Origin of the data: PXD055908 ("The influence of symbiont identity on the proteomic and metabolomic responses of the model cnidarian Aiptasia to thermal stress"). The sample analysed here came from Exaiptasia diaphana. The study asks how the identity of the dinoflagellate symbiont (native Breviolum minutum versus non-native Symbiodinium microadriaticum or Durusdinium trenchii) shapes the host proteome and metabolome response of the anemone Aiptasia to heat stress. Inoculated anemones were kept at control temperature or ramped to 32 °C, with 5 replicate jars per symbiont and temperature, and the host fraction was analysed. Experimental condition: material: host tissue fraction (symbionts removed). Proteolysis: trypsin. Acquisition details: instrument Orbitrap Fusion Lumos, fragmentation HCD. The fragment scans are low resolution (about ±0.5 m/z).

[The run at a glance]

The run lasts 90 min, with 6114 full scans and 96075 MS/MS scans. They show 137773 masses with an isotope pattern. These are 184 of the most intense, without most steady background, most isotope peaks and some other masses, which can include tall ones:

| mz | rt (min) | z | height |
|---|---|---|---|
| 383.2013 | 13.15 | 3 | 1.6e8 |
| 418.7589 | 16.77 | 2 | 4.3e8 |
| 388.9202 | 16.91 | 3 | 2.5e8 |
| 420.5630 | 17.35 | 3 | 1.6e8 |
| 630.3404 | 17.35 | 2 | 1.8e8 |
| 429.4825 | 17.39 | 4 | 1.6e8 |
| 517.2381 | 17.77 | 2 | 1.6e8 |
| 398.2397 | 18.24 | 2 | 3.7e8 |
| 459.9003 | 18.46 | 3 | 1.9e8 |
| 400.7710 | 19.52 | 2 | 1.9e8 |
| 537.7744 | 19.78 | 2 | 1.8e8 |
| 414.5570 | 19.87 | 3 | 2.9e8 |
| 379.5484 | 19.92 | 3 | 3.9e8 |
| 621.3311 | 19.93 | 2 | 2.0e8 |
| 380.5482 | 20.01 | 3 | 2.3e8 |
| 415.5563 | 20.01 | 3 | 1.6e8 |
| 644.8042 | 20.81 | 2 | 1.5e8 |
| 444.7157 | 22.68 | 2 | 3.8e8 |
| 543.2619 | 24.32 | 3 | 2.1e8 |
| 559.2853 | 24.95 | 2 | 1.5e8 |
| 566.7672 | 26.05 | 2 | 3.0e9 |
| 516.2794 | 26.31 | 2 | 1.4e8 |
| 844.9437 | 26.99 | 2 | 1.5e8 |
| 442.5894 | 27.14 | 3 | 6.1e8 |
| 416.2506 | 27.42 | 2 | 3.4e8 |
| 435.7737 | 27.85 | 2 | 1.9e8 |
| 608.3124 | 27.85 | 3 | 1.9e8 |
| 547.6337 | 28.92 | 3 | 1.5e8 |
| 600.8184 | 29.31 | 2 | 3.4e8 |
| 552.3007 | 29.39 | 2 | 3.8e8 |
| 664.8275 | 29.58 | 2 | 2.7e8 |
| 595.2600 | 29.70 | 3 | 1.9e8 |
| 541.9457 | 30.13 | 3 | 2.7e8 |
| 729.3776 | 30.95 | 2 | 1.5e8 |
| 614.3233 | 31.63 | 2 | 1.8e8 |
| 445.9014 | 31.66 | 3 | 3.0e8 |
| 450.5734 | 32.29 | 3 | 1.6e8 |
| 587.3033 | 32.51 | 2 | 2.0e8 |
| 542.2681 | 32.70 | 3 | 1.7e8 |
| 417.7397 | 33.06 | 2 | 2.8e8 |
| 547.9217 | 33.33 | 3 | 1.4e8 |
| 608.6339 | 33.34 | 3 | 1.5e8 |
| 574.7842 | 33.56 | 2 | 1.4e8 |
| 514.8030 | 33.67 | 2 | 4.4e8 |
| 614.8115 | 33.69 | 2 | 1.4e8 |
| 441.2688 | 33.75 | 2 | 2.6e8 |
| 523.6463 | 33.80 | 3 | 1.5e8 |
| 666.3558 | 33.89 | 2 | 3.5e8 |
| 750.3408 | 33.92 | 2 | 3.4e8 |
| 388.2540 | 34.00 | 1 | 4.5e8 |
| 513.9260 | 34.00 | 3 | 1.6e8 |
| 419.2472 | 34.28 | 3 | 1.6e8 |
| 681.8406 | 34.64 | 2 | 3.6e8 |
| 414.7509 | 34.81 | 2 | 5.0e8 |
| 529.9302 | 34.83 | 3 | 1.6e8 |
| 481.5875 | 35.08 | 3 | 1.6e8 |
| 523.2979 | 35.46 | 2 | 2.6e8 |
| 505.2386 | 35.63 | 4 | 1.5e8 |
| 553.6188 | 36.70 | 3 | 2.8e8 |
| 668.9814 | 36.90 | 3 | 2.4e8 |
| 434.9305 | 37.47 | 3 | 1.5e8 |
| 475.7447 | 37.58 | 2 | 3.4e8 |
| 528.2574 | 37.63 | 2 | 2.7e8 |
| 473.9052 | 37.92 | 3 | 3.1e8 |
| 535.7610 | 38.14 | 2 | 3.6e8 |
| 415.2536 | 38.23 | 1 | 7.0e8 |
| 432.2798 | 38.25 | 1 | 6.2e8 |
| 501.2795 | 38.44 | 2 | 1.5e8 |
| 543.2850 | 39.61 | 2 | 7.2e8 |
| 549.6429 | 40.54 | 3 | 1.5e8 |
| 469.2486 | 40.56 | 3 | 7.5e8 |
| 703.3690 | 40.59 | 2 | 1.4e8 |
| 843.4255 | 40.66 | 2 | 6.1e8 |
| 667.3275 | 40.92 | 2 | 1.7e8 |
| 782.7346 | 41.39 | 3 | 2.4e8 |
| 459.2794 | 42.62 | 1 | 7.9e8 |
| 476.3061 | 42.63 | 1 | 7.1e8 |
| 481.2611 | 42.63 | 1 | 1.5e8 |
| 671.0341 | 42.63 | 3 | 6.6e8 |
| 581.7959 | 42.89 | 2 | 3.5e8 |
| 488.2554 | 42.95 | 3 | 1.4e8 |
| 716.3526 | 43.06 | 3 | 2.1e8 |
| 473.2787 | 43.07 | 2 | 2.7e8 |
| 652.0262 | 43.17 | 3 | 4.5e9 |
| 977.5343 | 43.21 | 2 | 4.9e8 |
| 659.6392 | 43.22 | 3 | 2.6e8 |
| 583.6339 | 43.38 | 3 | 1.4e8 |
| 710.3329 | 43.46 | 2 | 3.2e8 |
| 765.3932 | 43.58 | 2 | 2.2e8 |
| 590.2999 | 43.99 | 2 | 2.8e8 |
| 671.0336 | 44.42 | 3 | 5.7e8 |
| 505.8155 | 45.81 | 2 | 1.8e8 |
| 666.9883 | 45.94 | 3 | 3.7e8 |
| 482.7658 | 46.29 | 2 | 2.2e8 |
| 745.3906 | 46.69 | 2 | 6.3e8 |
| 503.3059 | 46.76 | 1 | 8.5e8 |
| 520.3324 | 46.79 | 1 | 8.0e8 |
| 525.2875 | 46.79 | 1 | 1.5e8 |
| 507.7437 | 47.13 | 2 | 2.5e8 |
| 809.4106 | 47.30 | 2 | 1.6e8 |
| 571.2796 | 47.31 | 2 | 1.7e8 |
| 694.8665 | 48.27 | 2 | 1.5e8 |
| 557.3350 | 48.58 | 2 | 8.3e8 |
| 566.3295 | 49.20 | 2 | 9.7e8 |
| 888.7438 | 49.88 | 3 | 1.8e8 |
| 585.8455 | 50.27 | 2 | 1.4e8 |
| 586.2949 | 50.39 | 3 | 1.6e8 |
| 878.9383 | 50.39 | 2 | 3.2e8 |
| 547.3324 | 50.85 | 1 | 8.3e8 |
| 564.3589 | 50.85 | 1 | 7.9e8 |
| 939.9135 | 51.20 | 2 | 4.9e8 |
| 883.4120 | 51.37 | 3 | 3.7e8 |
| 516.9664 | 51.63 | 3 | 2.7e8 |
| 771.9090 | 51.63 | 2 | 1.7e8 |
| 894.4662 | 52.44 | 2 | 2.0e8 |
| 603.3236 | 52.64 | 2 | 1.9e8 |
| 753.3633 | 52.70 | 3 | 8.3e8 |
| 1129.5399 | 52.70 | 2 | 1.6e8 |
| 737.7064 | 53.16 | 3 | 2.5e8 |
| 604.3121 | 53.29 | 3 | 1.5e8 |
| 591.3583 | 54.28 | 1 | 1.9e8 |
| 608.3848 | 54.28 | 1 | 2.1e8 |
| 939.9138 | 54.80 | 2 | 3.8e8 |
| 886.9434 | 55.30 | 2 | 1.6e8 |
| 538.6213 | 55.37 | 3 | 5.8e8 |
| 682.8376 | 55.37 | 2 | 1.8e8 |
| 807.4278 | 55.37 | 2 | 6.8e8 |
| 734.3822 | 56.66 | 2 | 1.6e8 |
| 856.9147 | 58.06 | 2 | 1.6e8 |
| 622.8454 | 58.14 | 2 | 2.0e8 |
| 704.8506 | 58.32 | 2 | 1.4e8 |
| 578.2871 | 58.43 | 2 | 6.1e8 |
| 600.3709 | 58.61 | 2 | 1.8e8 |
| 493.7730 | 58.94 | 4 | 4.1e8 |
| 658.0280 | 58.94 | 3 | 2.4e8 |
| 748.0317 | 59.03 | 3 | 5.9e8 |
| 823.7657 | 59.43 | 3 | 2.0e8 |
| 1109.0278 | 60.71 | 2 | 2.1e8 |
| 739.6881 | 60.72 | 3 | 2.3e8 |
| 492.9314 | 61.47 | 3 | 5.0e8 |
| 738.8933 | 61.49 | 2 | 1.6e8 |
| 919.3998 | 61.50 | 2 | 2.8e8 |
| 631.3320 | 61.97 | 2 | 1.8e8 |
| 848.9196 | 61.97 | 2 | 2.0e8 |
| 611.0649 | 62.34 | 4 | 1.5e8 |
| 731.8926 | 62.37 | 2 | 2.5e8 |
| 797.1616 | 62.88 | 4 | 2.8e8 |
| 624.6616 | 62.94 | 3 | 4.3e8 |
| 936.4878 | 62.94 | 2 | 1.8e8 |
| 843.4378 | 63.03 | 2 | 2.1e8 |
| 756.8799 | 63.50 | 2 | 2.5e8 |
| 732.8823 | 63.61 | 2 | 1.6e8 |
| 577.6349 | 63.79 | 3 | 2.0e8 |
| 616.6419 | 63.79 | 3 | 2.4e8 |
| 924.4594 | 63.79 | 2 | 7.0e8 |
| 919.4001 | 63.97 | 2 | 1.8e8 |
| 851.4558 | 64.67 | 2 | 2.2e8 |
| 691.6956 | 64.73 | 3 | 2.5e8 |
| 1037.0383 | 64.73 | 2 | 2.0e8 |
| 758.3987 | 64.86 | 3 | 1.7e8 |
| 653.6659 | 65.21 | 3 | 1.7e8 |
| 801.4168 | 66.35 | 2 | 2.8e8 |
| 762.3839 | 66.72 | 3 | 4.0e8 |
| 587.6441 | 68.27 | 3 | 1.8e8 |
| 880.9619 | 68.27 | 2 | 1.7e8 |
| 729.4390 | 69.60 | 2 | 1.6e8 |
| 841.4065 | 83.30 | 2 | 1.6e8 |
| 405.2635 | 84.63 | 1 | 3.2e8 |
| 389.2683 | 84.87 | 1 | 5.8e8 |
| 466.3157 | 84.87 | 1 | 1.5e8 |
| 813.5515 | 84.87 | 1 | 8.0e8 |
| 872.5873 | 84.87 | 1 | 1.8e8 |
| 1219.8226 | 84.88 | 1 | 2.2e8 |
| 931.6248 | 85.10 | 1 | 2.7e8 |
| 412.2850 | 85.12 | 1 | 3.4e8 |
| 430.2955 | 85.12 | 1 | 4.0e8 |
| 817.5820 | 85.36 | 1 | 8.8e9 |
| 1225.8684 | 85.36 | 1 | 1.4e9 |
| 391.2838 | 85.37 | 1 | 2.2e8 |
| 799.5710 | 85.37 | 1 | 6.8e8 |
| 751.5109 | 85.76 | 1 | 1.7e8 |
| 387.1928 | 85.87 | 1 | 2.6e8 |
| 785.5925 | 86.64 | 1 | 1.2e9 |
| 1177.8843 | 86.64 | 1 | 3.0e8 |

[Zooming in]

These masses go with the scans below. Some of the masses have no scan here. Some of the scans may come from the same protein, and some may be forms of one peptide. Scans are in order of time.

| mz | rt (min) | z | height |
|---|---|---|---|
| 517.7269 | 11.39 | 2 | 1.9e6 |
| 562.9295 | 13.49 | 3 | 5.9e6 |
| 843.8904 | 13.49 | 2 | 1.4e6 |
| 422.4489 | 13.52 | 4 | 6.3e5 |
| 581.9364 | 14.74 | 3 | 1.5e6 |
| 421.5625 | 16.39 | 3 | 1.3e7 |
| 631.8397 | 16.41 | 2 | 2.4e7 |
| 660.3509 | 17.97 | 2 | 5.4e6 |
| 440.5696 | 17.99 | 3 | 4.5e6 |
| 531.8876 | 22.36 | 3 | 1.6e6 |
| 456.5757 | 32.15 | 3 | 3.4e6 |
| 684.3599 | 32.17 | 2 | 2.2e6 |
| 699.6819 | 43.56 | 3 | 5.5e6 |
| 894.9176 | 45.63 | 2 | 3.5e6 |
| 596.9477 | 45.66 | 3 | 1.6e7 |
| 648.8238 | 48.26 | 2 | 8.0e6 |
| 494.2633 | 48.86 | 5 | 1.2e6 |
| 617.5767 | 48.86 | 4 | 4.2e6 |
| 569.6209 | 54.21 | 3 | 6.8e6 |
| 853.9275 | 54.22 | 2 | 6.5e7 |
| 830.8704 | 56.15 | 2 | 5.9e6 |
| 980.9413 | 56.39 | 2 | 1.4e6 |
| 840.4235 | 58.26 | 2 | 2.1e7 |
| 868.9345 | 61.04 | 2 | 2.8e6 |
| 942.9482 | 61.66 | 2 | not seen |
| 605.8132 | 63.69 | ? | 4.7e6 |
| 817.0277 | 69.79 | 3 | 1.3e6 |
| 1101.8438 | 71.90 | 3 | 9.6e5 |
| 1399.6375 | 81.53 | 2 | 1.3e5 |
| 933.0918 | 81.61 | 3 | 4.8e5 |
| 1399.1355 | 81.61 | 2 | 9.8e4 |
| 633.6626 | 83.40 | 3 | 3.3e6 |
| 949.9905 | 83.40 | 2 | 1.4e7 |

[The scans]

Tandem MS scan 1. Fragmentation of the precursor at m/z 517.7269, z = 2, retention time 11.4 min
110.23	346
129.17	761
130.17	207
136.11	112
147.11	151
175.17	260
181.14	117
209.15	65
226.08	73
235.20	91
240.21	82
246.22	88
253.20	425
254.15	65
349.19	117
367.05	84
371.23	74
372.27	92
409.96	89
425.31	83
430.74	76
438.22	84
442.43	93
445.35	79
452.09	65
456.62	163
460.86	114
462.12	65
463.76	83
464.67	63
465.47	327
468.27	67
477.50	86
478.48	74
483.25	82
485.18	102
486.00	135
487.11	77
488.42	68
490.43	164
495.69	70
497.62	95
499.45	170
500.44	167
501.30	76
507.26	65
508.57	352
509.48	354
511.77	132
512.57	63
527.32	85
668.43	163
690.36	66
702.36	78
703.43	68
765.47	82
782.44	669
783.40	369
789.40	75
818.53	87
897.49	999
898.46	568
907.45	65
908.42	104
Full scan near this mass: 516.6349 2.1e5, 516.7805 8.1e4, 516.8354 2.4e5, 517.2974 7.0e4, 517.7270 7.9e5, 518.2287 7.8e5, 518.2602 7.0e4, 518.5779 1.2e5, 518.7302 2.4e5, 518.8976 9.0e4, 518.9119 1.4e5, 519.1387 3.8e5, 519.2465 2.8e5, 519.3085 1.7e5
Peak assignments: y(1) = 175.17; y(2) = 246.22; y(5) = 668.43; y(6) = 782.44; y(7) = 897.49; b(2) = 253.20; b(4) = 527.32; b(5) = 690.36; b(6) = 789.40; b(7)++ = 430.74; y(6)-NH3 = 765.47; b(2)-H2O = 235.20; b(3)-H2O = 349.19; Imm-Y = 136.11; y(6) 13C = 783.40; y(7) 13C = 898.46
Call: HDNC(+57.02)YVAR
Confidence in the match: 99%

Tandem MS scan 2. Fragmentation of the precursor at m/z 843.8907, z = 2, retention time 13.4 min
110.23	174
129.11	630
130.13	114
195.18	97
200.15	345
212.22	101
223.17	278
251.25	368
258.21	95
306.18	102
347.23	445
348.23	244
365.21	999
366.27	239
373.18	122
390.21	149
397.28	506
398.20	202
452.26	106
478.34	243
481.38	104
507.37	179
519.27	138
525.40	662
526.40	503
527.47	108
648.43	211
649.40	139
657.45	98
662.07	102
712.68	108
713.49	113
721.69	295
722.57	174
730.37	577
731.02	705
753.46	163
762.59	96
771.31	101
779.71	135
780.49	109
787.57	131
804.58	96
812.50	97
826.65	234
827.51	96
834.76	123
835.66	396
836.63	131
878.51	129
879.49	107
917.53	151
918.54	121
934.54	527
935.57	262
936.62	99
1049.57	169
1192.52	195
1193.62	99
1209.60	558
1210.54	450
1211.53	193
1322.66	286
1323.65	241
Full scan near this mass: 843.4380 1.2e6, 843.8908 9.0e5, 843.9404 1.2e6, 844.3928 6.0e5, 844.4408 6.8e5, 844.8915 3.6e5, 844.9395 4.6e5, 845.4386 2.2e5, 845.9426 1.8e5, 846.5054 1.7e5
Peak assignments: y(3) = 390.21; y(4) = 519.27; y(5) = 648.43; y(8) = 934.54; y(9) = 1049.57; y(9)++ = 525.40; y(10) = 1209.60; y(11) = 1322.66; y(11)++ = 662.07; y(12)++ = 730.37; b(3) = 365.21; b(4) = 478.34; b(6) = 753.46; y(1)-H2O = 129.11; y(2)-H2O = 258.21; y(8)-NH3 = 917.53; y(10)-NH3 = 1192.52; b(3)-H2O = 347.23; a(2) = 200.15; Imm-H = 110.23; b(3) 13C = 366.27; y(8) 13C = 935.57; y(10)-NH3 13C = 1193.62; y(10) 13C = 1210.54; y(11) 13C = 1323.65
Call: NIHIC(+57.02)DGTKEENEK
Confidence in the match: 99%

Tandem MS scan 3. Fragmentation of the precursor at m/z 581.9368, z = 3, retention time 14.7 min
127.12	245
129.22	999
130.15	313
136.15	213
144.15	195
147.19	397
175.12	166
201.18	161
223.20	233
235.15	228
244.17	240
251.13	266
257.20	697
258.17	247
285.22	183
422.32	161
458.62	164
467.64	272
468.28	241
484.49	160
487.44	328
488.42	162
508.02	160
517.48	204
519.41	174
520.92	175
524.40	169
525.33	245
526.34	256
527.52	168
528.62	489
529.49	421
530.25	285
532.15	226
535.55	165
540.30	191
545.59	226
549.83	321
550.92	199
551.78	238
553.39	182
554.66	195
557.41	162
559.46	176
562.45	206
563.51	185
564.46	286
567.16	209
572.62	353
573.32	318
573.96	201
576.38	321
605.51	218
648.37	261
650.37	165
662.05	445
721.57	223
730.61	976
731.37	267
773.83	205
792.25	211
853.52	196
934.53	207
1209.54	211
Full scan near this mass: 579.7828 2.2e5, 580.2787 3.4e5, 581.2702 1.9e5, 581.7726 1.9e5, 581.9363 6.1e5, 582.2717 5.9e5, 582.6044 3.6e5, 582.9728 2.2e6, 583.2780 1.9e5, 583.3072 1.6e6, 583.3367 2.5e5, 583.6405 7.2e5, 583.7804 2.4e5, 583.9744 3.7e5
Against scan 2, this peptide measures about 57.02 Da heavier. Shared peaks include that scan's y(5), y(8), y(9)++, y(10), y(11)++ and y(12)++. Shifted by that mass: that scan's b(3) to 422.32.
Peak assignments: y(1) = 147.19; y(5) = 648.37; y(8) = 934.53; y(8)++ = 467.64; y(9)++ = 525.33; y(10) = 1209.54; y(10)++ = 605.51; y(11)++ = 662.05; y(12)++ = 730.61; y(12)+++ = 487.44; b(2) = 285.22; b(3) = 422.32; y(1)-H2O = 129.22; b(6)-H2O = 792.25; a(1) = 144.15; a(2) = 257.20; precursor-H2O+++ = 576.38
Call: (+57.02)-NIHIC(+57.02)DGTKEENEK
Confidence in the match: 70%

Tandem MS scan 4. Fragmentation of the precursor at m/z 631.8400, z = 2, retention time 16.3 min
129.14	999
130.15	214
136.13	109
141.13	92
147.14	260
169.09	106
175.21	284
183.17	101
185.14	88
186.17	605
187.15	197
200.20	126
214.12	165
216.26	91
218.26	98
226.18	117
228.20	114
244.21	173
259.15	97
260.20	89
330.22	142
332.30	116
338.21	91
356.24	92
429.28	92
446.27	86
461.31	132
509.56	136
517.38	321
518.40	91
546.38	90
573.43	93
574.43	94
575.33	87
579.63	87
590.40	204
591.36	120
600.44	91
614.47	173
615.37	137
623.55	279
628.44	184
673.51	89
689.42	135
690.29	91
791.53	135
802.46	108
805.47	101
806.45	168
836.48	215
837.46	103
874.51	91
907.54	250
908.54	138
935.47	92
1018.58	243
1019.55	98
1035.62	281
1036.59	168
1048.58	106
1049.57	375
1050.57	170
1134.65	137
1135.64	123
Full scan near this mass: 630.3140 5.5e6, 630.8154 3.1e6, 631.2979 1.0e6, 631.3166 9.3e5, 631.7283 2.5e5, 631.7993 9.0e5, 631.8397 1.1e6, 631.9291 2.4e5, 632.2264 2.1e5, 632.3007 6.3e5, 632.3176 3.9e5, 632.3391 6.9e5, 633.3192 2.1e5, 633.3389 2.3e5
Peak assignments: y(1) = 147.14; y(2) = 218.26; y(3) = 332.30; y(4) = 461.31; y(5) = 590.40; y(6) = 689.42; y(7) = 836.48; y(8) = 907.54; y(9) = 1035.62; y(10) = 1134.65; b(2) = 228.20; b(3) = 356.24; b(5) = 574.43; b(6) = 673.51; b(7) = 802.46; y(1)-H2O = 129.14; y(9)-NH3 = 1018.58; b(3)-H2O = 338.21; a(5) = 546.38; a(2) or y(2)-H2O = 200.20; y(7) 13C = 837.46; y(8) 13C = 908.54; y(9)-NH3 13C = 1019.55; y(9) 13C = 1036.59; y(10) 13C = 1135.64
Call: KVQAFVEENAK
Confidence in the match: 99%

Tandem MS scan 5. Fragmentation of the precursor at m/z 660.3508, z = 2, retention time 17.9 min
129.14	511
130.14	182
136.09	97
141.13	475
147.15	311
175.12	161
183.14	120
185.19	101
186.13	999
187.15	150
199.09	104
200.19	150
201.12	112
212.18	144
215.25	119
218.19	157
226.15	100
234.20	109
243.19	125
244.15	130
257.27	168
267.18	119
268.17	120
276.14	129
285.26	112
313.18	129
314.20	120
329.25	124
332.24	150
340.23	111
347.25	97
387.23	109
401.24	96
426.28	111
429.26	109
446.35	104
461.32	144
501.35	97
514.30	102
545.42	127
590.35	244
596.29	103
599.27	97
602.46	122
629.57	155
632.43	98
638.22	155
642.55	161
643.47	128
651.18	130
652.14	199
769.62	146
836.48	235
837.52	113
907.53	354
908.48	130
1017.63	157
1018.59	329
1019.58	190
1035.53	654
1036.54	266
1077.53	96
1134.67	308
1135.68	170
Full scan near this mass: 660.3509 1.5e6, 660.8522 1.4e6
Against scan 4, the neutral mass is about 57.02 Da heavier. Recurring here: that scan's y(2), y(3), y(4), y(5), y(7), y(8), y(9) and y(10). Moved by the same mass: scan 4's b(2) to 285.26.
Peak assignments: y(1) = 147.15; y(2) = 218.19; y(3) = 332.24; y(4) = 461.32; y(5) = 590.35; y(7) = 836.48; y(8) = 907.53; y(9) = 1035.53; y(10) = 1134.67; b(1) = 186.13; b(2) = 285.26; y(1)-H2O = 129.14; y(2)-H2O = 200.19; b(2)-H2O = 267.18; b(2)-NH3 = 268.17; a(2) = 257.27; y(7) 13C = 837.52; y(8) 13C = 908.48; y(9) 13C = 1036.54; y(10) 13C = 1135.68
Call: (+57.02)-KVQAFVEENAK
Confidence in the match: 85%

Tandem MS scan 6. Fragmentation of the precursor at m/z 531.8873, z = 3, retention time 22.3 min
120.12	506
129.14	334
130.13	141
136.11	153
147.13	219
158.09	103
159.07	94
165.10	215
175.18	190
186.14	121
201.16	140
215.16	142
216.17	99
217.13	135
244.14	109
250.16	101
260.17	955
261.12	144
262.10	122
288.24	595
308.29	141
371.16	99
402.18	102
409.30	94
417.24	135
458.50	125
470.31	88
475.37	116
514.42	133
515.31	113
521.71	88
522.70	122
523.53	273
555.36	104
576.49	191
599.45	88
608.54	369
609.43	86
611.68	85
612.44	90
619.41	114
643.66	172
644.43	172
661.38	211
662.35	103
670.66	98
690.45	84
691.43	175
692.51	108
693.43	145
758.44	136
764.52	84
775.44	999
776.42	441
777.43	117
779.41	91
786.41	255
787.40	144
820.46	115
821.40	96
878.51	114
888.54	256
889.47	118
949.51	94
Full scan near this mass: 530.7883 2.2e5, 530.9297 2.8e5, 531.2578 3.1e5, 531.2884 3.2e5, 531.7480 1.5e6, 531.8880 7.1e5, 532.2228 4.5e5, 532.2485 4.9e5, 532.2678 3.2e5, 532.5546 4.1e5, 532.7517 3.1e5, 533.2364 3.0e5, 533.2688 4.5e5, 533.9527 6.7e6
Peak assignments: y(1) = 147.13; y(3) = 409.30; y(5) = 619.41; y(6) = 779.41; y(10)++ = 608.54; b(2) = 308.29; y(1)-H2O = 129.14; y(2)-H2O = 244.14; Imm-F = 120.12
Call: FC(+57.02)APSDHC(+57.02)PIM(+15.99)DK
Confidence in the match: 99%

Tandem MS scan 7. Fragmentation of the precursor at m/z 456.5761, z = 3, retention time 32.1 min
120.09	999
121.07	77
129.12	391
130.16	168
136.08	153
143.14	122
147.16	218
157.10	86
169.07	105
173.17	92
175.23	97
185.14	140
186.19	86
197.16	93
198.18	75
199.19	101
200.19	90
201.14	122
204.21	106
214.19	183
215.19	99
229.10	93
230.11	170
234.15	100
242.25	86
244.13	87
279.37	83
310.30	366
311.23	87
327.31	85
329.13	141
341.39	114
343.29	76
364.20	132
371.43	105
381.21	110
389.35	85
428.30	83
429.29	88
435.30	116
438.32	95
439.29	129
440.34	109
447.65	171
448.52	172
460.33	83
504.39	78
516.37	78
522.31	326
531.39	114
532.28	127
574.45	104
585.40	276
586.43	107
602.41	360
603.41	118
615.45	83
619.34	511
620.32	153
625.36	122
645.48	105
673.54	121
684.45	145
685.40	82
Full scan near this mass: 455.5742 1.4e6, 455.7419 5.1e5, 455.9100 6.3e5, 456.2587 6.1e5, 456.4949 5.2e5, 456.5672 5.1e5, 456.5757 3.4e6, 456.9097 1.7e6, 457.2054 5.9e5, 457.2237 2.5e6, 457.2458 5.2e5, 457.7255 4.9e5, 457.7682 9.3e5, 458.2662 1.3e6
Peak assignments: y(1) = 147.16; y(2) = 204.21; y(3) = 364.20; y(4) = 435.30; y(5) = 522.31; y(6) = 619.34; y(6)++ = 310.30; b(3) = 389.35; b(4) = 460.33; b(5) = 531.39; b(6) = 602.41; y(1)-H2O = 129.12; y(5)-H2O = 504.39; Imm-F = 120.09; b(6) 13C = 603.41
Call: KFIAAAFPSAC(+57.02)GK
Confidence in the match: 99%

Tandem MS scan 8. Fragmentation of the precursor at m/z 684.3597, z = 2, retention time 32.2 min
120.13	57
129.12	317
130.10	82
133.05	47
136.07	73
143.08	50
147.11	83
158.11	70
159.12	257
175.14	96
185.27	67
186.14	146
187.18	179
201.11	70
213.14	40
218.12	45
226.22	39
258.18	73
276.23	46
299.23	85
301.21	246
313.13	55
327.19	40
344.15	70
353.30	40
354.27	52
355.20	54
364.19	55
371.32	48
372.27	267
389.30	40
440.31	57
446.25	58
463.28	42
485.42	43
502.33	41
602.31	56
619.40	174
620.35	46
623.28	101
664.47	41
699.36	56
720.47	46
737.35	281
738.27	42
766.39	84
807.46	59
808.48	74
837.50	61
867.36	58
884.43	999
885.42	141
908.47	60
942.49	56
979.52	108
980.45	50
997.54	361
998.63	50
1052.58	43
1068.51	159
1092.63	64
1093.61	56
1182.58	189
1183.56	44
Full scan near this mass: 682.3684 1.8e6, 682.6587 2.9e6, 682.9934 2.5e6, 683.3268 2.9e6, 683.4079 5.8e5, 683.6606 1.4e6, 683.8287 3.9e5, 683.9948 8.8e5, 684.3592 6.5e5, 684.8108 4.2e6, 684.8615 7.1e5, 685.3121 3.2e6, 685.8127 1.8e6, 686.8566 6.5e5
The same neutral mass as scan 7, at another charge and at about the same time. The peaks in common include scan 7's b(3), y(1), y(3) and y(6).
Peak assignments: y(1) = 147.11; y(3) = 364.19; y(6) = 619.40; y(7) = 766.39; y(8) = 837.50; y(9) = 908.47; y(10) = 979.52; y(11) = 1092.63; b(2) = 276.23; b(3) = 389.30; y(1)-H2O = 129.12; y(2)-H2O = 186.14; y(2)-NH3 = 187.18; y(6)-H2O++ = 301.21; b(2)-H2O = 258.18; b(3)-H2O = 371.32; b(3)-NH3 = 372.27; Imm-F = 120.13; y(10) 13C = 980.45; y(11) 13C = 1093.61
Call: KFIAAAFPSAC(+57.02)GK
Confidence in the match: 99%

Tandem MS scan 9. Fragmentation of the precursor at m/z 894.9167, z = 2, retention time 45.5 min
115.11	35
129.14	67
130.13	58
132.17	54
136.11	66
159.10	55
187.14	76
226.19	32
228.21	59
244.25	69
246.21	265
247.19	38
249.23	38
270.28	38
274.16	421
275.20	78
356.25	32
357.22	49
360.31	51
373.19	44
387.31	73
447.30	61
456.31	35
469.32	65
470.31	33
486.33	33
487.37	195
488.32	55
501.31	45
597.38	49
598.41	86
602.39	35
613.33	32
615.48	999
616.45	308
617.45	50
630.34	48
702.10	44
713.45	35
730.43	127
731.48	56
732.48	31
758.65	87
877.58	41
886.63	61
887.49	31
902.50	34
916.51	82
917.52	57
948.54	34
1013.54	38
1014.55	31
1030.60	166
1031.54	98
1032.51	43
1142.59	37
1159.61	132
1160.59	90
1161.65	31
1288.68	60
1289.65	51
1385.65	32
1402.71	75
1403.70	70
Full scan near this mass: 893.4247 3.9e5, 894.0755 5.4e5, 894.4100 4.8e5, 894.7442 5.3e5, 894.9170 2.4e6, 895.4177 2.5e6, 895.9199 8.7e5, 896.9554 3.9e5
Peak assignments: y(3) = 360.31; y(4) = 447.30; y(6) = 615.48; y(7) = 730.43; y(8) = 916.51; y(9) = 1030.60; y(10) = 1159.61; y(11) = 1288.68; y(12) = 1402.71; y(13)++ = 758.65; b(2) = 274.16; b(3) = 387.31; b(5) = 630.34; y(1)-H2O = 129.14; y(6)-H2O = 597.38; y(6)-NH3 = 598.41; y(7)-NH3 = 713.45; y(9)-NH3 = 1013.54; y(10)-NH3 = 1142.59; y(12)-NH3 = 1385.65; b(5)-NH3 = 613.33; a(2) = 246.21; a(5) = 602.39; Imm-W = 159.10; y(6) 13C = 616.45; y(8) 13C = 917.52; y(9)-NH3 13C = 1014.55; y(9) 13C = 1031.54; y(10) 13C = 1160.59; y(11) 13C = 1289.65; y(12) 13C = 1403.70
Call: SWLNEENWDPASGRK
Confidence in the match: 99%

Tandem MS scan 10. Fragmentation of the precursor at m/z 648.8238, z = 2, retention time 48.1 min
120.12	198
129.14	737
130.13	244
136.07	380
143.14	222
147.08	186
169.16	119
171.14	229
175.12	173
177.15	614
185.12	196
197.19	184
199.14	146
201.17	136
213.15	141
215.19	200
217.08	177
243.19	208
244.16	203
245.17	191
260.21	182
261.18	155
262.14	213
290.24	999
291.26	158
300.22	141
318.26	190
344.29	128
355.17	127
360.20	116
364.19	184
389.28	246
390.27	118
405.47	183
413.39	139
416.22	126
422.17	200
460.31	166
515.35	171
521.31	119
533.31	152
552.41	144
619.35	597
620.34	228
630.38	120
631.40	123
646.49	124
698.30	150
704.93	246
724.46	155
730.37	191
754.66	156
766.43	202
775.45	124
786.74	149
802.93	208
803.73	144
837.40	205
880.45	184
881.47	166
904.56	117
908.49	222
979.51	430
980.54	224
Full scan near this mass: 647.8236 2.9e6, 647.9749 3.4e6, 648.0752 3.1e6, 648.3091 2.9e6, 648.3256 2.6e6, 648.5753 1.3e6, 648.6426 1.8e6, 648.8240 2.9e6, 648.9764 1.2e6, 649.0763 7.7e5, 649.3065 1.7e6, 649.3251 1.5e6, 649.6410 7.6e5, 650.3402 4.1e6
Compared with scan 8, this peptide measures about 71.07 Da lighter. Recurring here: that scan's y(1), y(3), y(6), y(7), y(8), y(9) and y(10). Moved by the same mass: that scan's b(3) to 318.26 (b(2) here).
Peak assignments: y(1) = 147.08; y(3) = 364.19; y(6) = 619.35; y(7) = 766.43; y(8) = 837.40; y(9) = 908.49; y(10) = 979.51; b(2) = 318.26; b(3) = 389.28; b(4) = 460.31; b(7) = 775.45; y(1)-H2O = 129.14; b(2)-H2O = 300.22; a(1) = 177.15; a(2) = 290.24; Imm-F = 120.12; y(6) 13C = 620.34; y(10) 13C = 980.54
Call: (+57.02)-FIAAAFPSAC(+57.02)GK
Confidence in the match: 65%

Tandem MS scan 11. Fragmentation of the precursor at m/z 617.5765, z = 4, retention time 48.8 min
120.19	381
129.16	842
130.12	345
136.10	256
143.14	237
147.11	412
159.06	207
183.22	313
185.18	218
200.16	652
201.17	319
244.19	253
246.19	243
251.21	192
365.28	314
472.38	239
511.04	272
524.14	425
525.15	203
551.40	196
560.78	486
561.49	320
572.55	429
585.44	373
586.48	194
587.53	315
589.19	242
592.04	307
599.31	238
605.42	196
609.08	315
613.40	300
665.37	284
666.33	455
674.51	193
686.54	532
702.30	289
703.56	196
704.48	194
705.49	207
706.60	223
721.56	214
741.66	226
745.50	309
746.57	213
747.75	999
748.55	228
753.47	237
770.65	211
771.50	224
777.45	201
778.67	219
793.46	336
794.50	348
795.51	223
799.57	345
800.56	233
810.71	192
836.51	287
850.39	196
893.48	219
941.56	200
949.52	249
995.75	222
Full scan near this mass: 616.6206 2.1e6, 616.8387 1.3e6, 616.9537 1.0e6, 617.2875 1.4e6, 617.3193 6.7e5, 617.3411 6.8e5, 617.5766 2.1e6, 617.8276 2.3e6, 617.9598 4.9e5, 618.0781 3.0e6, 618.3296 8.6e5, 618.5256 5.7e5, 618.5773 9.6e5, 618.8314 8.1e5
Peak assignments: y(1) = 147.11; y(2) = 246.19; y(4) = 472.38; y(5) = 587.53; y(6) = 686.54; y(7) = 799.57; y(15)+++ = 572.55; y(17)++ = 995.75; y(19)+++ = 747.75; b(3) = 365.28; b(3)++ = 183.22; b(6) = 753.47; b(17)+++ = 666.33; y(1)-H2O = 129.16; b(8)-H2O = 893.48; a(2) = 200.16; precursor-H2O++++ = 613.40
Call: NIHIC(+57.02)DGTKEENEKLVDLLVK
Confidence in the match: 99%

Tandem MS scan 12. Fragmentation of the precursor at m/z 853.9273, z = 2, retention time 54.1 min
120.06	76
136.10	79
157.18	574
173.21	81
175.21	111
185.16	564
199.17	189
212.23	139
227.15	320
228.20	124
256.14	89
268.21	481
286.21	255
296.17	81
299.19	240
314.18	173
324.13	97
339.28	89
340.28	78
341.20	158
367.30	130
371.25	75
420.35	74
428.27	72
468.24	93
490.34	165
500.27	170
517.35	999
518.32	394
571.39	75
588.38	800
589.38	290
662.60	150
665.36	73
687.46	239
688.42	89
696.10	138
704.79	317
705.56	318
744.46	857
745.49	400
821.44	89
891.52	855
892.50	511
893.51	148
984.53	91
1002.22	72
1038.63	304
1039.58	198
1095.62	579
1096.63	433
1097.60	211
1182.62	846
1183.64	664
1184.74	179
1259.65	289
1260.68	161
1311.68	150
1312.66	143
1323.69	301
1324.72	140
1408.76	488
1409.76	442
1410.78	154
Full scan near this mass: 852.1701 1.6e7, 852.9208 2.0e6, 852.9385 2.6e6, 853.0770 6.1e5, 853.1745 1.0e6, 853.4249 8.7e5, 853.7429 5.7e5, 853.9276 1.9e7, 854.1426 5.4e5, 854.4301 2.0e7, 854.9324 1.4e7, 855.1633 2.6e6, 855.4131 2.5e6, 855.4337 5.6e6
Peak assignments: y(1) = 175.21; y(4) = 420.35; y(5) = 517.35; y(6) = 588.38; y(7) = 687.46; y(8) = 744.46; y(9) = 891.52; y(10) = 1038.63; y(11) = 1095.62; y(12) = 1182.62; y(13) = 1311.68; y(14) = 1408.76; y(14)++ = 704.79; b(2) = 185.16; b(3) = 299.19; y(5)-NH3 = 500.27; y(6)-NH3 = 571.39; y(14)-H2O++ = 696.10; a(13) = 1259.65; a(2) or y(1)-H2O = 157.18; Imm-F = 120.06; y(5) 13C = 518.32; y(6) 13C = 589.38; y(7) 13C = 688.42; y(8) 13C = 745.49; y(9) 13C = 892.50; y(10) 13C = 1039.58; y(11) 13C = 1096.63; y(12) 13C = 1183.64; y(13) 13C = 1312.66; y(14) 13C = 1409.76
Call: AINPESGFFGVAPGTSR
Confidence in the match: 99%

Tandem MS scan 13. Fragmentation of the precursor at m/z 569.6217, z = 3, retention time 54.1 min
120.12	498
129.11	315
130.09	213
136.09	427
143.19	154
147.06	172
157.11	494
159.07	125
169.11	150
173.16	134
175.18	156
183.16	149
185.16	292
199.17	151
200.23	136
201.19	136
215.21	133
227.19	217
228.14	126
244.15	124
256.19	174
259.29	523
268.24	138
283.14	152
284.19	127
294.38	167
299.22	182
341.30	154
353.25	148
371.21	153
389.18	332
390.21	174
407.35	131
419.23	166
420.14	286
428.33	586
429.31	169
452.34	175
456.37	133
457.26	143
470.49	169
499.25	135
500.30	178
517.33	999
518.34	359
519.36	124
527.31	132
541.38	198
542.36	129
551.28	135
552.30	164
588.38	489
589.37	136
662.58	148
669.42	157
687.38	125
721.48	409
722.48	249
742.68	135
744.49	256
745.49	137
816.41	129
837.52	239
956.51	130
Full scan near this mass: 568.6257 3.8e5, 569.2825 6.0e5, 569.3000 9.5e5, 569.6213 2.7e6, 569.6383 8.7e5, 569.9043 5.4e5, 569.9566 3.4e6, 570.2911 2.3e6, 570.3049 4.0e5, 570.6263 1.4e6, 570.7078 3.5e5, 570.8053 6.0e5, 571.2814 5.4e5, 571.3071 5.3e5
Same neutral mass as scan 12, at another charge and at about the same time. Recurring here: that scan's b(2), b(3), y(1), y(4), y(5), y(6), y(7) and y(8).
Peak assignments: y(1) = 175.18; y(4) = 420.14; y(5) = 517.33; y(5)++ = 259.29; y(6) = 588.38; y(7) = 687.38; y(8) = 744.49; b(2) = 185.16; b(3) = 299.22; b(8) = 816.41; y(2)-H2O = 244.15; y(5)-NH3 = 500.30; y(1)-H2O or a(2) = 157.11; b(7) or y(7)-H2O = 669.42; Imm-F = 120.12; y(5) 13C = 518.34; y(6) 13C = 589.37; y(8) 13C = 745.49
Call: AINPESGFFGVAPGTSR
Confidence in the match: 99%

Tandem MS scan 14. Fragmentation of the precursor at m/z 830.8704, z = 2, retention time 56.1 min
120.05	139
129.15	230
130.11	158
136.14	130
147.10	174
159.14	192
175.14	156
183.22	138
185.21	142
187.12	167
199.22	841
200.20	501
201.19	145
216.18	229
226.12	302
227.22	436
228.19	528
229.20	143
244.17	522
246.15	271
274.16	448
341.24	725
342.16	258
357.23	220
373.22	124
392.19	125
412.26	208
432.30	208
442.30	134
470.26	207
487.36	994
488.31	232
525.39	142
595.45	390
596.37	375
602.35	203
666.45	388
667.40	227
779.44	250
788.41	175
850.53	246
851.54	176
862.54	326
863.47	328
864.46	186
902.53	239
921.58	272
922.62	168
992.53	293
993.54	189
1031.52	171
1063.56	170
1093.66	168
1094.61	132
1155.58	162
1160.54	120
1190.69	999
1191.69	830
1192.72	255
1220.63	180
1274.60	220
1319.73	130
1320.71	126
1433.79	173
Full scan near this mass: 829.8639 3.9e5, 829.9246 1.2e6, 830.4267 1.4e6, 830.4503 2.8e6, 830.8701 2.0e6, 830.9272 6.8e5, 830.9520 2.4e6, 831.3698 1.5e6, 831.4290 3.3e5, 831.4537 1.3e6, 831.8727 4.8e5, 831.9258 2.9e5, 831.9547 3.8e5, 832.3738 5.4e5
Compared with scan 9, this peptide measures about 128.09 Da lighter. The peaks in common include scan 9's b(2). Shifted by that mass: scan 9's y(6) to 487.36 (y(5) here), y(7) to 602.35 (y(6) here), y(8) to 788.41 (y(7) here), y(9) to 902.53 (y(8) here), y(10) to 1031.52 (y(9) here).
Peak assignments: y(1) = 175.14; y(5) = 487.36; y(6) = 602.35; y(7) = 788.41; y(8) = 902.53; y(9) = 1031.52; y(10) = 1160.54; y(11) = 1274.60; b(2) = 274.16; y(4)-NH3 = 373.22; y(5)-NH3 = 470.26; a(2) = 246.15; Imm-W = 159.14; y(5) 13C = 488.31
Call: SWLNEENWDPASGR
Confidence in the match: 99%

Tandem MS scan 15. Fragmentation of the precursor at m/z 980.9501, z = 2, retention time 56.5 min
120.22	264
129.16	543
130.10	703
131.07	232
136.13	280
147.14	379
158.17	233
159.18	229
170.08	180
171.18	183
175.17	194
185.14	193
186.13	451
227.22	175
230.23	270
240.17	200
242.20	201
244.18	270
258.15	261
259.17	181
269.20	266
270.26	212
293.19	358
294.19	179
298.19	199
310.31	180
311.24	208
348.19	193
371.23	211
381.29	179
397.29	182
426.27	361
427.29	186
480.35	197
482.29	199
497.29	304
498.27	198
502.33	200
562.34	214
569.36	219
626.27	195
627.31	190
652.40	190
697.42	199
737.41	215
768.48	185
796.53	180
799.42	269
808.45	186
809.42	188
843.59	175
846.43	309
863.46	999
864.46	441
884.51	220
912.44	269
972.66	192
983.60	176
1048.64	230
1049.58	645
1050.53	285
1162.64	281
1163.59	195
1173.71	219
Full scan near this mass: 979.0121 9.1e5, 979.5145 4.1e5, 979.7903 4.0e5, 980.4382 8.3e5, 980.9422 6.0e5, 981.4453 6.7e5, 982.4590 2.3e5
Peak assignments: y(1) = 175.17; y(5) = 562.34; y(8) = 863.46; y(9) = 1049.58; y(10) = 1162.64; y(14)++ = 809.42; b(6) = 652.40; b(7) = 799.42; b(8) = 912.44; y(1)-NH3 = 158.17; y(2)-H2O = 244.18; y(8)-NH3 = 846.43; a(8) = 884.51; Imm-F = 120.22; Imm-W = 159.18; y(8) 13C = 864.46; y(9) 13C = 1050.53; y(10) 13C = 1163.59
Call: VDEHGNFLWPGFGENSR
Confidence in the match: 90%

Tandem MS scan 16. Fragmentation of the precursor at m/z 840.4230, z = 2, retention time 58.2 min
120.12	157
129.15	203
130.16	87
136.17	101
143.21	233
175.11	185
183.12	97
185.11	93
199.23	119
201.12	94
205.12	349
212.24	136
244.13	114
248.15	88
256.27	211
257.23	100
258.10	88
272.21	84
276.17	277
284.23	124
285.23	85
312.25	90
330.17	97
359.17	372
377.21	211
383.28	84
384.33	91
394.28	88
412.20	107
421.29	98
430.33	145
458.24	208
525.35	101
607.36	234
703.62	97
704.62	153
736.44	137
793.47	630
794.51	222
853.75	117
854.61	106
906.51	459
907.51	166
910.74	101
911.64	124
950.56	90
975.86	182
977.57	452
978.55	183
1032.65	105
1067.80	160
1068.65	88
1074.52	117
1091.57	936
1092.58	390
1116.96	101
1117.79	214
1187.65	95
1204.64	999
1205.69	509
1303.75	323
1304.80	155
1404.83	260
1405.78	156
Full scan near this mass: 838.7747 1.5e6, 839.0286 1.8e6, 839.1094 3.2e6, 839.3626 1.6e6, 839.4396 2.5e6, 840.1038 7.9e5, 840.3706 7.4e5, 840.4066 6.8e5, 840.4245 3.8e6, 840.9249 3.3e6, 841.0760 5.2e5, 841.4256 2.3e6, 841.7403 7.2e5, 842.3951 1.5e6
Peak assignments: y(1) = 175.11; y(3) = 421.29; y(5) = 607.36; y(6) = 736.44; y(7) = 793.47; y(8) = 906.51; y(9) = 977.57; y(10) = 1091.57; y(11) = 1204.64; y(12) = 1303.75; y(13) = 1404.83; b(2) = 205.12; b(3) = 276.17; b(4) = 377.21; y(2)-H2O = 256.27; y(11)-NH3 = 1187.65; b(4)-H2O = 359.17; b(5)-H2O = 458.24; a(3) = 248.15; y(7) 13C = 794.51; y(8) 13C = 907.51; y(9) 13C = 978.55; y(10) 13C = 1092.58; y(11) 13C = 1205.69; y(12) 13C = 1304.80; y(13) 13C = 1405.78
Call: M(+15.99)GATVLNALGEGEFVR
Confidence in the match: 99%

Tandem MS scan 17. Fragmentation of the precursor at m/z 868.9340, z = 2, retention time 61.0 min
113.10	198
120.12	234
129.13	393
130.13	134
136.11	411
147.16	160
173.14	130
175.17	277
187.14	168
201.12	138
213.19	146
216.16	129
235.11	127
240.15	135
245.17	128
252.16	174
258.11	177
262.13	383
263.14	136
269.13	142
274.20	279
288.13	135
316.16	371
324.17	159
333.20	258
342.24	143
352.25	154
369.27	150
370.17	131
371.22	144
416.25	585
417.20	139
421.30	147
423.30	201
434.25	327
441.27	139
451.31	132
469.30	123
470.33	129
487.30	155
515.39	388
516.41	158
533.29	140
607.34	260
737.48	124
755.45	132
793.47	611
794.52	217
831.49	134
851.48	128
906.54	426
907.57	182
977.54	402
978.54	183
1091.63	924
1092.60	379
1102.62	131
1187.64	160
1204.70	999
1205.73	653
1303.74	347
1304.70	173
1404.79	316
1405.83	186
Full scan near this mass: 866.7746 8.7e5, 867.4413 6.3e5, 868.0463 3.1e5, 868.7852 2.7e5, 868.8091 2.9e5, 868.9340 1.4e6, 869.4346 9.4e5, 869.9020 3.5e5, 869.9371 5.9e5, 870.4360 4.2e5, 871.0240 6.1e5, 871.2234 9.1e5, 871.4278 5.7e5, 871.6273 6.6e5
Relative to scan 16, this peptide measures about 57.02 Da heavier. Recurring here: that scan's y(5), y(7), y(8), y(9), y(10), y(11), y(12) and y(13). Moved by the same mass: that scan's b(2) to 262.13, b(3) to 333.20, b(4) to 434.25.
Peak assignments: y(1) = 175.17; y(2) = 274.20; y(3) = 421.30; y(5) = 607.34; y(7) = 793.47; y(8) = 906.54; y(9) = 977.54; y(10) = 1091.63; y(11) = 1204.70; y(12) = 1303.74; y(13) = 1404.79; b(2) = 262.13; b(3) = 333.20; b(4) = 434.25; b(5) = 533.29; b(8) = 831.49; b(12) = 1187.64; b(4)-H2O = 416.25; a(11) = 1102.62; Imm-F = 120.12; b(4)-H2O 13C = 417.20; y(7) 13C = 794.52; y(8) 13C = 907.57; y(9) 13C = 978.54; y(10) 13C = 1092.60; y(11) 13C = 1205.73; y(12) 13C = 1304.70; y(13) 13C = 1405.83
Call: (+57.02)-M(+15.99)GATVLNALGEGEFVR
Confidence in the match: 55%

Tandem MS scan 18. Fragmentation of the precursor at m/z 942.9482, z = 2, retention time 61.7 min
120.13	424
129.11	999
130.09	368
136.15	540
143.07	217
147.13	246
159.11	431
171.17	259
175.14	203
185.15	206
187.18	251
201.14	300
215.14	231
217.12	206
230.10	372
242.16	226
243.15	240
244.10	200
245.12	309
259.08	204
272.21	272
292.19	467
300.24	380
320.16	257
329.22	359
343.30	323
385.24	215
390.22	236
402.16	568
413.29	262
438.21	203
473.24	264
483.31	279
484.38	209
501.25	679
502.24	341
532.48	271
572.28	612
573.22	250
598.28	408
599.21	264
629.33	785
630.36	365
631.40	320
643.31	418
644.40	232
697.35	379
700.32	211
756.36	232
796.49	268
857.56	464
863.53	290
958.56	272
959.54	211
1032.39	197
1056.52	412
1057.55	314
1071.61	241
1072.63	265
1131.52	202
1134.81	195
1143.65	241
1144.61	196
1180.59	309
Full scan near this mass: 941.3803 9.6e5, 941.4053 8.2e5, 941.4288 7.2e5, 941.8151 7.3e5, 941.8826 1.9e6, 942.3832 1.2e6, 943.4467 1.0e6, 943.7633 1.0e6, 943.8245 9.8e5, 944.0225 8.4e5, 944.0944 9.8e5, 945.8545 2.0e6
Peak assignments: y(1) = 147.13; y(3) = 438.21; y(4) = 598.28; y(5) = 697.35; y(6) = 796.49; y(8) = 1056.52; y(9) = 1143.65; y(9)++ = 572.28; b(2) = 171.17; b(4) = 413.29; y(1)-H2O = 129.11; b(10)-H2O = 1071.61; a(2) = 143.07; a(4) = 385.24; Imm-Y = 136.15; y(8) 13C = 1057.55; y(9) 13C = 1144.61
Call: IGIELTDSPYVVC(+57.02)C(+57.02)MK
Confidence in the match: 99%

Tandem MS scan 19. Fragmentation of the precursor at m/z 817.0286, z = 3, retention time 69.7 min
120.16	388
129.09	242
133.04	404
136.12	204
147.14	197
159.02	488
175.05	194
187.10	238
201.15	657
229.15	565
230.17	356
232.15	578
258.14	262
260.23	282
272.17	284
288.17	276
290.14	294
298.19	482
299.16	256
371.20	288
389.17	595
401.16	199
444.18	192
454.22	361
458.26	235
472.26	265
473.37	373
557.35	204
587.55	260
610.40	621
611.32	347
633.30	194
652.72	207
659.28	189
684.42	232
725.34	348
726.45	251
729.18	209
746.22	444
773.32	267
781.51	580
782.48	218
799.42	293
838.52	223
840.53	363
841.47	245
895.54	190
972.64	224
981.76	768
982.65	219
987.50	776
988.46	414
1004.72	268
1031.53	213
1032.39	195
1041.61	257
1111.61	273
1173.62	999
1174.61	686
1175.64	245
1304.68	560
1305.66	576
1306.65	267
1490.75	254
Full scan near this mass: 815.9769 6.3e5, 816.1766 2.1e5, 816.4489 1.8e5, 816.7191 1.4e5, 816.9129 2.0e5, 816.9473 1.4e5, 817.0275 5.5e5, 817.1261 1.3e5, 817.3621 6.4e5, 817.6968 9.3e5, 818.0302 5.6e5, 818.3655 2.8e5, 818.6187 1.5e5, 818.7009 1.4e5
Peak assignments: y(1) = 175.05; y(2) = 288.17; y(4) = 473.37; y(5) = 610.40; y(6) = 725.34; y(7) = 840.53; y(8) = 987.50; y(9) = 1173.62; y(9)++ = 587.55; y(10) = 1304.68; y(10)++ = 652.72; y(11) = 1490.75; y(11)++ = 746.22; y(12)++ = 781.51; y(14)++ = 895.54; y(16)++ = 981.76; b(2) = 229.15; b(3) = 389.17; y(16)-H2O++ = 972.64; b(3)-H2O = 371.20; a(2) = 201.15; Imm-F = 120.16; Imm-W = 159.02; y(7) 13C = 841.47; y(8) 13C = 988.46; y(9) 13C = 1174.61; y(10) 13C = 1305.66
Call: VEC(+57.02)VGDDIAWMWFDDHGQLR
Confidence in the match: 99%

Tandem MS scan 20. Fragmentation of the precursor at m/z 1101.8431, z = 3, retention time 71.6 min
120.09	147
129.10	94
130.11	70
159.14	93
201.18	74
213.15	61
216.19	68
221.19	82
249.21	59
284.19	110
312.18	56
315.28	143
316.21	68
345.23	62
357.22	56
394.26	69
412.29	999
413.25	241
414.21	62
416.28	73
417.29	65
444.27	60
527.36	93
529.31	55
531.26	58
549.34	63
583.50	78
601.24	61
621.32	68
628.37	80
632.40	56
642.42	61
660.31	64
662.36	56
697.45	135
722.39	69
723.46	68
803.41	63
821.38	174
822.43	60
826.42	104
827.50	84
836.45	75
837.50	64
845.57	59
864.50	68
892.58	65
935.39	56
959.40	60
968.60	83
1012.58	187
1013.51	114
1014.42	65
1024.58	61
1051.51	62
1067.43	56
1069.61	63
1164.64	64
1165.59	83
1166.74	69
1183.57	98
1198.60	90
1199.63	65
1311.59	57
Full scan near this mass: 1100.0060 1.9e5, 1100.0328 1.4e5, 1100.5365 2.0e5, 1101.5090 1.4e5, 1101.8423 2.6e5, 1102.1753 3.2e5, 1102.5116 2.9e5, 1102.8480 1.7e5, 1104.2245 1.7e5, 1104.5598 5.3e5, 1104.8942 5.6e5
Peak assignments: y(3) = 315.28; y(4) = 412.29; y(5) = 527.36; y(7) = 697.45; y(8) = 826.42; y(9) = 1012.58; y(10) = 1198.60; b(2) = 249.21; b(5) = 621.32; b(6) = 722.39; b(7) = 821.38; b(8) = 968.60; b(9) = 1069.61; b(10) = 1183.57; y(1)-H2O = 129.10; y(2)-NH3 = 201.18; y(4)-H2O = 394.26; b(7)-H2O = 803.41; b(10)-H2O = 1165.59; a(2) = 221.19; Imm-F = 120.09; Imm-W = 159.14; y(4) 13C = 413.25; b(7) 13C = 822.43; y(9) 13C = 1013.51; b(10)-H2O 13C = 1166.74; y(10) 13C = 1199.63
Call: TFEKDTVFTNVAETSDGDFWWEGLDPPAK at M+1
Confidence in the match: 99%

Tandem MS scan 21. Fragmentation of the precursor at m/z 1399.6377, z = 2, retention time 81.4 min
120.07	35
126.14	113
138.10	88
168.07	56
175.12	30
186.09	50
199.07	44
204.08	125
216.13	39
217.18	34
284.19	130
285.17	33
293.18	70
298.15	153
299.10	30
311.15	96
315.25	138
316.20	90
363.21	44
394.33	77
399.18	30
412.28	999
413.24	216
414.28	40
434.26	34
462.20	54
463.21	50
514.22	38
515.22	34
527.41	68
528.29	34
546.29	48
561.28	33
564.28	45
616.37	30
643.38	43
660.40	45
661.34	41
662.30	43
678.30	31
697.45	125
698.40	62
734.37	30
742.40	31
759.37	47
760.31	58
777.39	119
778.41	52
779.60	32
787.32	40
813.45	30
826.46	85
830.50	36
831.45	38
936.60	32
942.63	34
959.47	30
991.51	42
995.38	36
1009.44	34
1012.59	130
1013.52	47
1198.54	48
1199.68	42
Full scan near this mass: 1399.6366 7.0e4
Peak assignments: y(3) = 315.25; y(4) = 412.28; y(5) = 527.41; y(7) = 697.45; y(8) = 826.46; y(9) = 1012.59; y(10) = 1198.54; b(3) = 316.20; b(5) = 564.28; b(6) = 678.30; b(7) = 777.39; y(4)-H2O = 394.33; b(2)-H2O = 199.07; b(3)-H2O = 298.15; b(5)-H2O = 546.29; b(6)-H2O = 660.40; b(7)-NH3 = 760.31; b(8)-H2O = 830.50; b(8)-NH3 = 831.45; b(9)-H2O = 959.47; Imm-F = 120.07; y(4) 13C = 413.24; y(7) 13C = 698.40; b(7) 13C = 778.41; y(9) 13C = 1013.52; y(10) 13C = 1199.68
Call: DTVFTNVAETSDGDFWWEGLDPPAK at M+1
Confidence in the match: 99%

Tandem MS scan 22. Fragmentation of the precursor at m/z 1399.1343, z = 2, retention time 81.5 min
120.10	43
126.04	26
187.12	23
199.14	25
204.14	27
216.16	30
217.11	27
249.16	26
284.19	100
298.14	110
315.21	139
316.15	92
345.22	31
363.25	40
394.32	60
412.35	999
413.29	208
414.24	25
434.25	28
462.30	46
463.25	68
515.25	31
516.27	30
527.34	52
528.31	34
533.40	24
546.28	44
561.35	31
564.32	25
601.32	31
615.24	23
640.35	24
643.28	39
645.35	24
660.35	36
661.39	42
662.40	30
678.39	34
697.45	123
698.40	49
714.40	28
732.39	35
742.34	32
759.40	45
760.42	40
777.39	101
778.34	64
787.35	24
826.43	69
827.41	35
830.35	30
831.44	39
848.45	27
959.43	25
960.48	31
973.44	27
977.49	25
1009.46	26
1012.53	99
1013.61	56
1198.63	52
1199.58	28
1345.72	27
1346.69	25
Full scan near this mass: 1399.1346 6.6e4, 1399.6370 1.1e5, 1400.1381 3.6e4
Peak assignments: y(3) = 315.21; y(4) = 412.35; y(5) = 527.34; y(6) = 640.35; y(7) = 697.45; y(8) = 826.43; y(9) = 1012.53; y(10) = 1198.63; y(11) = 1345.72; b(2) = 217.11; b(3) = 316.15; b(4) = 463.25; b(5) = 564.32; b(6) = 678.39; b(7) = 777.39; b(8) = 848.45; b(9) = 977.49; y(4)-H2O = 394.32; b(2)-H2O = 199.14; b(3)-H2O = 298.14; b(5)-H2O = 546.28; b(6)-H2O = 660.35; b(6)-NH3 = 661.39; b(8)-H2O = 830.35; b(8)-NH3 = 831.44; b(9)-H2O = 959.43; b(9)-NH3 = 960.48; Imm-F = 120.10; y(4) 13C = 413.29; y(7) 13C = 698.40; b(7) 13C = 778.34; y(8) 13C = 827.41; y(9) 13C = 1013.61; y(10) 13C = 1199.58; y(11) 13C = 1346.69
Call: DTVFTNVAETSDGDFWWEGLDPPAK
Confidence in the match: 99%

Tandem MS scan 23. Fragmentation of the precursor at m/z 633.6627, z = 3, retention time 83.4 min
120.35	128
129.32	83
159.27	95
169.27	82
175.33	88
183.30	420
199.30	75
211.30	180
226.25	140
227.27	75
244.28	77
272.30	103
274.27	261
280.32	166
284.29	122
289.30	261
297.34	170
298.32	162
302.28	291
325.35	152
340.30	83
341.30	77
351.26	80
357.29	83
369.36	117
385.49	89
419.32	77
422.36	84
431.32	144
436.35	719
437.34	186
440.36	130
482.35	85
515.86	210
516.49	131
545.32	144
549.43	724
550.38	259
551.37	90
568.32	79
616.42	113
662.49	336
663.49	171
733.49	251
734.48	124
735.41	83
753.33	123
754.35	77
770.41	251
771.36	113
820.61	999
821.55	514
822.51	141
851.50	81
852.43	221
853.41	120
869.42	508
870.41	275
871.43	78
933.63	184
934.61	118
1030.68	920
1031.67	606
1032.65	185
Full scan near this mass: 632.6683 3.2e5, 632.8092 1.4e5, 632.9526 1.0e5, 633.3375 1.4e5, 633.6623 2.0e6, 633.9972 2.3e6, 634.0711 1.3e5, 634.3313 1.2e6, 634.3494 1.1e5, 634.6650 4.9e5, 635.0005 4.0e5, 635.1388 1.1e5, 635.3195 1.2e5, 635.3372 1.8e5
Peak assignments: y(1) = 175.33; y(3) = 289.30; y(4) = 436.35; y(5) = 549.43; y(6) = 662.49; y(7) = 733.49; y(8) = 820.61; y(9) = 933.63; y(10) = 1030.68; y(10)++ = 515.86; b(2) = 302.28; b(3) = 431.32; b(4) = 545.32; b(7) = 770.41; b(8) = 869.42; y(4)-NH3 = 419.32; b(2)-H2O = 284.29; b(7)-NH3 = 753.33; b(8)-H2O = 851.50; b(8)-NH3 = 852.43; a(2) = 274.27; Imm-W = 159.27; y(4) 13C = 437.34; y(5) 13C = 550.38; y(6) 13C = 663.49; y(7) 13C = 734.48; b(7)-NH3 13C = 754.35; b(7) 13C = 771.36; y(8) 13C = 821.55; b(8)-NH3 13C = 853.41; b(8) 13C = 870.41; y(9) 13C = 934.61; y(10) 13C = 1031.67
Call: DWENPAGVPISAILFGGR
Confidence in the match: 99%

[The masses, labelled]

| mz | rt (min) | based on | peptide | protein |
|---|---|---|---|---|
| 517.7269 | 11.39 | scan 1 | HDNC(+57.02)YVAR | phosphoenolpyruvate carboxykinase (GTP) (A0A913X244) |
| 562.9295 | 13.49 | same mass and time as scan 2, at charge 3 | NIHIC(+57.02)DGTKEENEK | phosphoenolpyruvate carboxykinase (GTP) (A0A913X244) |
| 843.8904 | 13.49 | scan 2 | NIHIC(+57.02)DGTKEENEK | phosphoenolpyruvate carboxykinase (GTP) (A0A913X244) |
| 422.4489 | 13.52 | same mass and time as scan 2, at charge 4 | NIHIC(+57.02)DGTKEENEK | phosphoenolpyruvate carboxykinase (GTP) (A0A913X244) |
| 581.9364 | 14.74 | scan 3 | (+57.02)-NIHIC(+57.02)DGTKEENEK (uncertain) | phosphoenolpyruvate carboxykinase (GTP) (A0A913X244), if the peptide is right |
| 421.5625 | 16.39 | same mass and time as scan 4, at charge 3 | KVQAFVEENAK | phosphoenolpyruvate carboxykinase (GTP) (A0A913X244) |
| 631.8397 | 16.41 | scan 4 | KVQAFVEENAK | phosphoenolpyruvate carboxykinase (GTP) (A0A913X244) |
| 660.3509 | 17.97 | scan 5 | (+57.02)-KVQAFVEENAK | phosphoenolpyruvate carboxykinase (GTP) (A0A913X244) |
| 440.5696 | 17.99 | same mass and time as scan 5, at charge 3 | (+57.02)-KVQAFVEENAK | phosphoenolpyruvate carboxykinase (GTP) (A0A913X244) |
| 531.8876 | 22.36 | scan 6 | FC(+57.02)APSDHC(+57.02)PIM(+15.99)DK | phosphoenolpyruvate carboxykinase (GTP) (A0A913X244) |
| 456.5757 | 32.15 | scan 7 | KFIAAAFPSAC(+57.02)GK | phosphoenolpyruvate carboxykinase (GTP) (A0A913X244) |
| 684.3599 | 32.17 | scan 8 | KFIAAAFPSAC(+57.02)GK | phosphoenolpyruvate carboxykinase (GTP) (A0A913X244) |
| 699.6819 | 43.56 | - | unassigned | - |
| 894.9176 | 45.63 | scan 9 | SWLNEENWDPASGRK | phosphoenolpyruvate carboxykinase (GTP) (A0A913X244) |
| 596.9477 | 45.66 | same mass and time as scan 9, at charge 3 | SWLNEENWDPASGRK | phosphoenolpyruvate carboxykinase (GTP) (A0A913X244) |
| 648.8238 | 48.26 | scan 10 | (+57.02)-FIAAAFPSAC(+57.02)GK (uncertain) | phosphoenolpyruvate carboxykinase (GTP) (A0A913X244), if the peptide is right |
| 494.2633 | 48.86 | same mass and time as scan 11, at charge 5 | NIHIC(+57.02)DGTKEENEKLVDLLVK | phosphoenolpyruvate carboxykinase (GTP) (A0A913X244) |
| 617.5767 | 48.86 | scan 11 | NIHIC(+57.02)DGTKEENEKLVDLLVK | phosphoenolpyruvate carboxykinase (GTP) (A0A913X244) |
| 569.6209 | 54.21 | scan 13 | AINPESGFFGVAPGTSR | phosphoenolpyruvate carboxykinase (GTP) (A0A913X244) |
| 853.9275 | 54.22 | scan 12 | AINPESGFFGVAPGTSR | phosphoenolpyruvate carboxykinase (GTP) (A0A913X244) |
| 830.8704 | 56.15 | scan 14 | SWLNEENWDPASGR | phosphoenolpyruvate carboxykinase (GTP) (A0A913X244) |
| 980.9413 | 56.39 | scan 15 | VDEHGNFLWPGFGENSR | phosphoenolpyruvate carboxykinase (GTP) (A0A913X244) |
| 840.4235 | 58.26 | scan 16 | M(+15.99)GATVLNALGEGEFVR | phosphoenolpyruvate carboxykinase (GTP) (A0A913X244) |
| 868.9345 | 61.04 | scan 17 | (+57.02)-M(+15.99)GATVLNALGEGEFVR (uncertain) | phosphoenolpyruvate carboxykinase (GTP) (A0A913X244), if the peptide is right |
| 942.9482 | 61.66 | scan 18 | IGIELTDSPYVVC(+57.02)C(+57.02)MK | phosphoenolpyruvate carboxykinase (GTP) (A0A913X244) |
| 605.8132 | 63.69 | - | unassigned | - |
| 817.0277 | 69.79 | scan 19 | VEC(+57.02)VGDDIAWMWFDDHGQLR | phosphoenolpyruvate carboxykinase (GTP) (A0A913X244) |
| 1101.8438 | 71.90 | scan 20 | TFEKDTVFTNVAETSDGDFWWEGLDPPAK at M+1 | phosphoenolpyruvate carboxykinase (GTP) (A0A913X244) |
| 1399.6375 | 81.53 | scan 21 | DTVFTNVAETSDGDFWWEGLDPPAK at M+1 | phosphoenolpyruvate carboxykinase (GTP) (A0A913X244) |
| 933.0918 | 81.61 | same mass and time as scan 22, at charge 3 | DTVFTNVAETSDGDFWWEGLDPPAK | phosphoenolpyruvate carboxykinase (GTP) (A0A913X244) |
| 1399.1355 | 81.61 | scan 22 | DTVFTNVAETSDGDFWWEGLDPPAK | phosphoenolpyruvate carboxykinase (GTP) (A0A913X244) |
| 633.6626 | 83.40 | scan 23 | DWENPAGVPISAILFGGR | phosphoenolpyruvate carboxykinase (GTP) (A0A913X244) |
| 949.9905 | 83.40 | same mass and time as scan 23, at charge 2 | DWENPAGVPISAILFGGR | phosphoenolpyruvate carboxykinase (GTP) (A0A913X244) |

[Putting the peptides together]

- Scans 1, 2, 4, 5, 6, 7, 8, 9, 11, 12, 13, 14, 15, 16, 18, 19, 20, 21, 22 and 23: 16 peptides of phosphoenolpyruvate carboxykinase (GTP) (A0A913X244). These scans cover residues 46-56, 62-82, 92-99, 177-192, 197-212, 300-312, 327-363, 372-400, 406-420, 428-458 and 540-556 of its 644 residues. Scans 3, 10 and 17 may belong here too.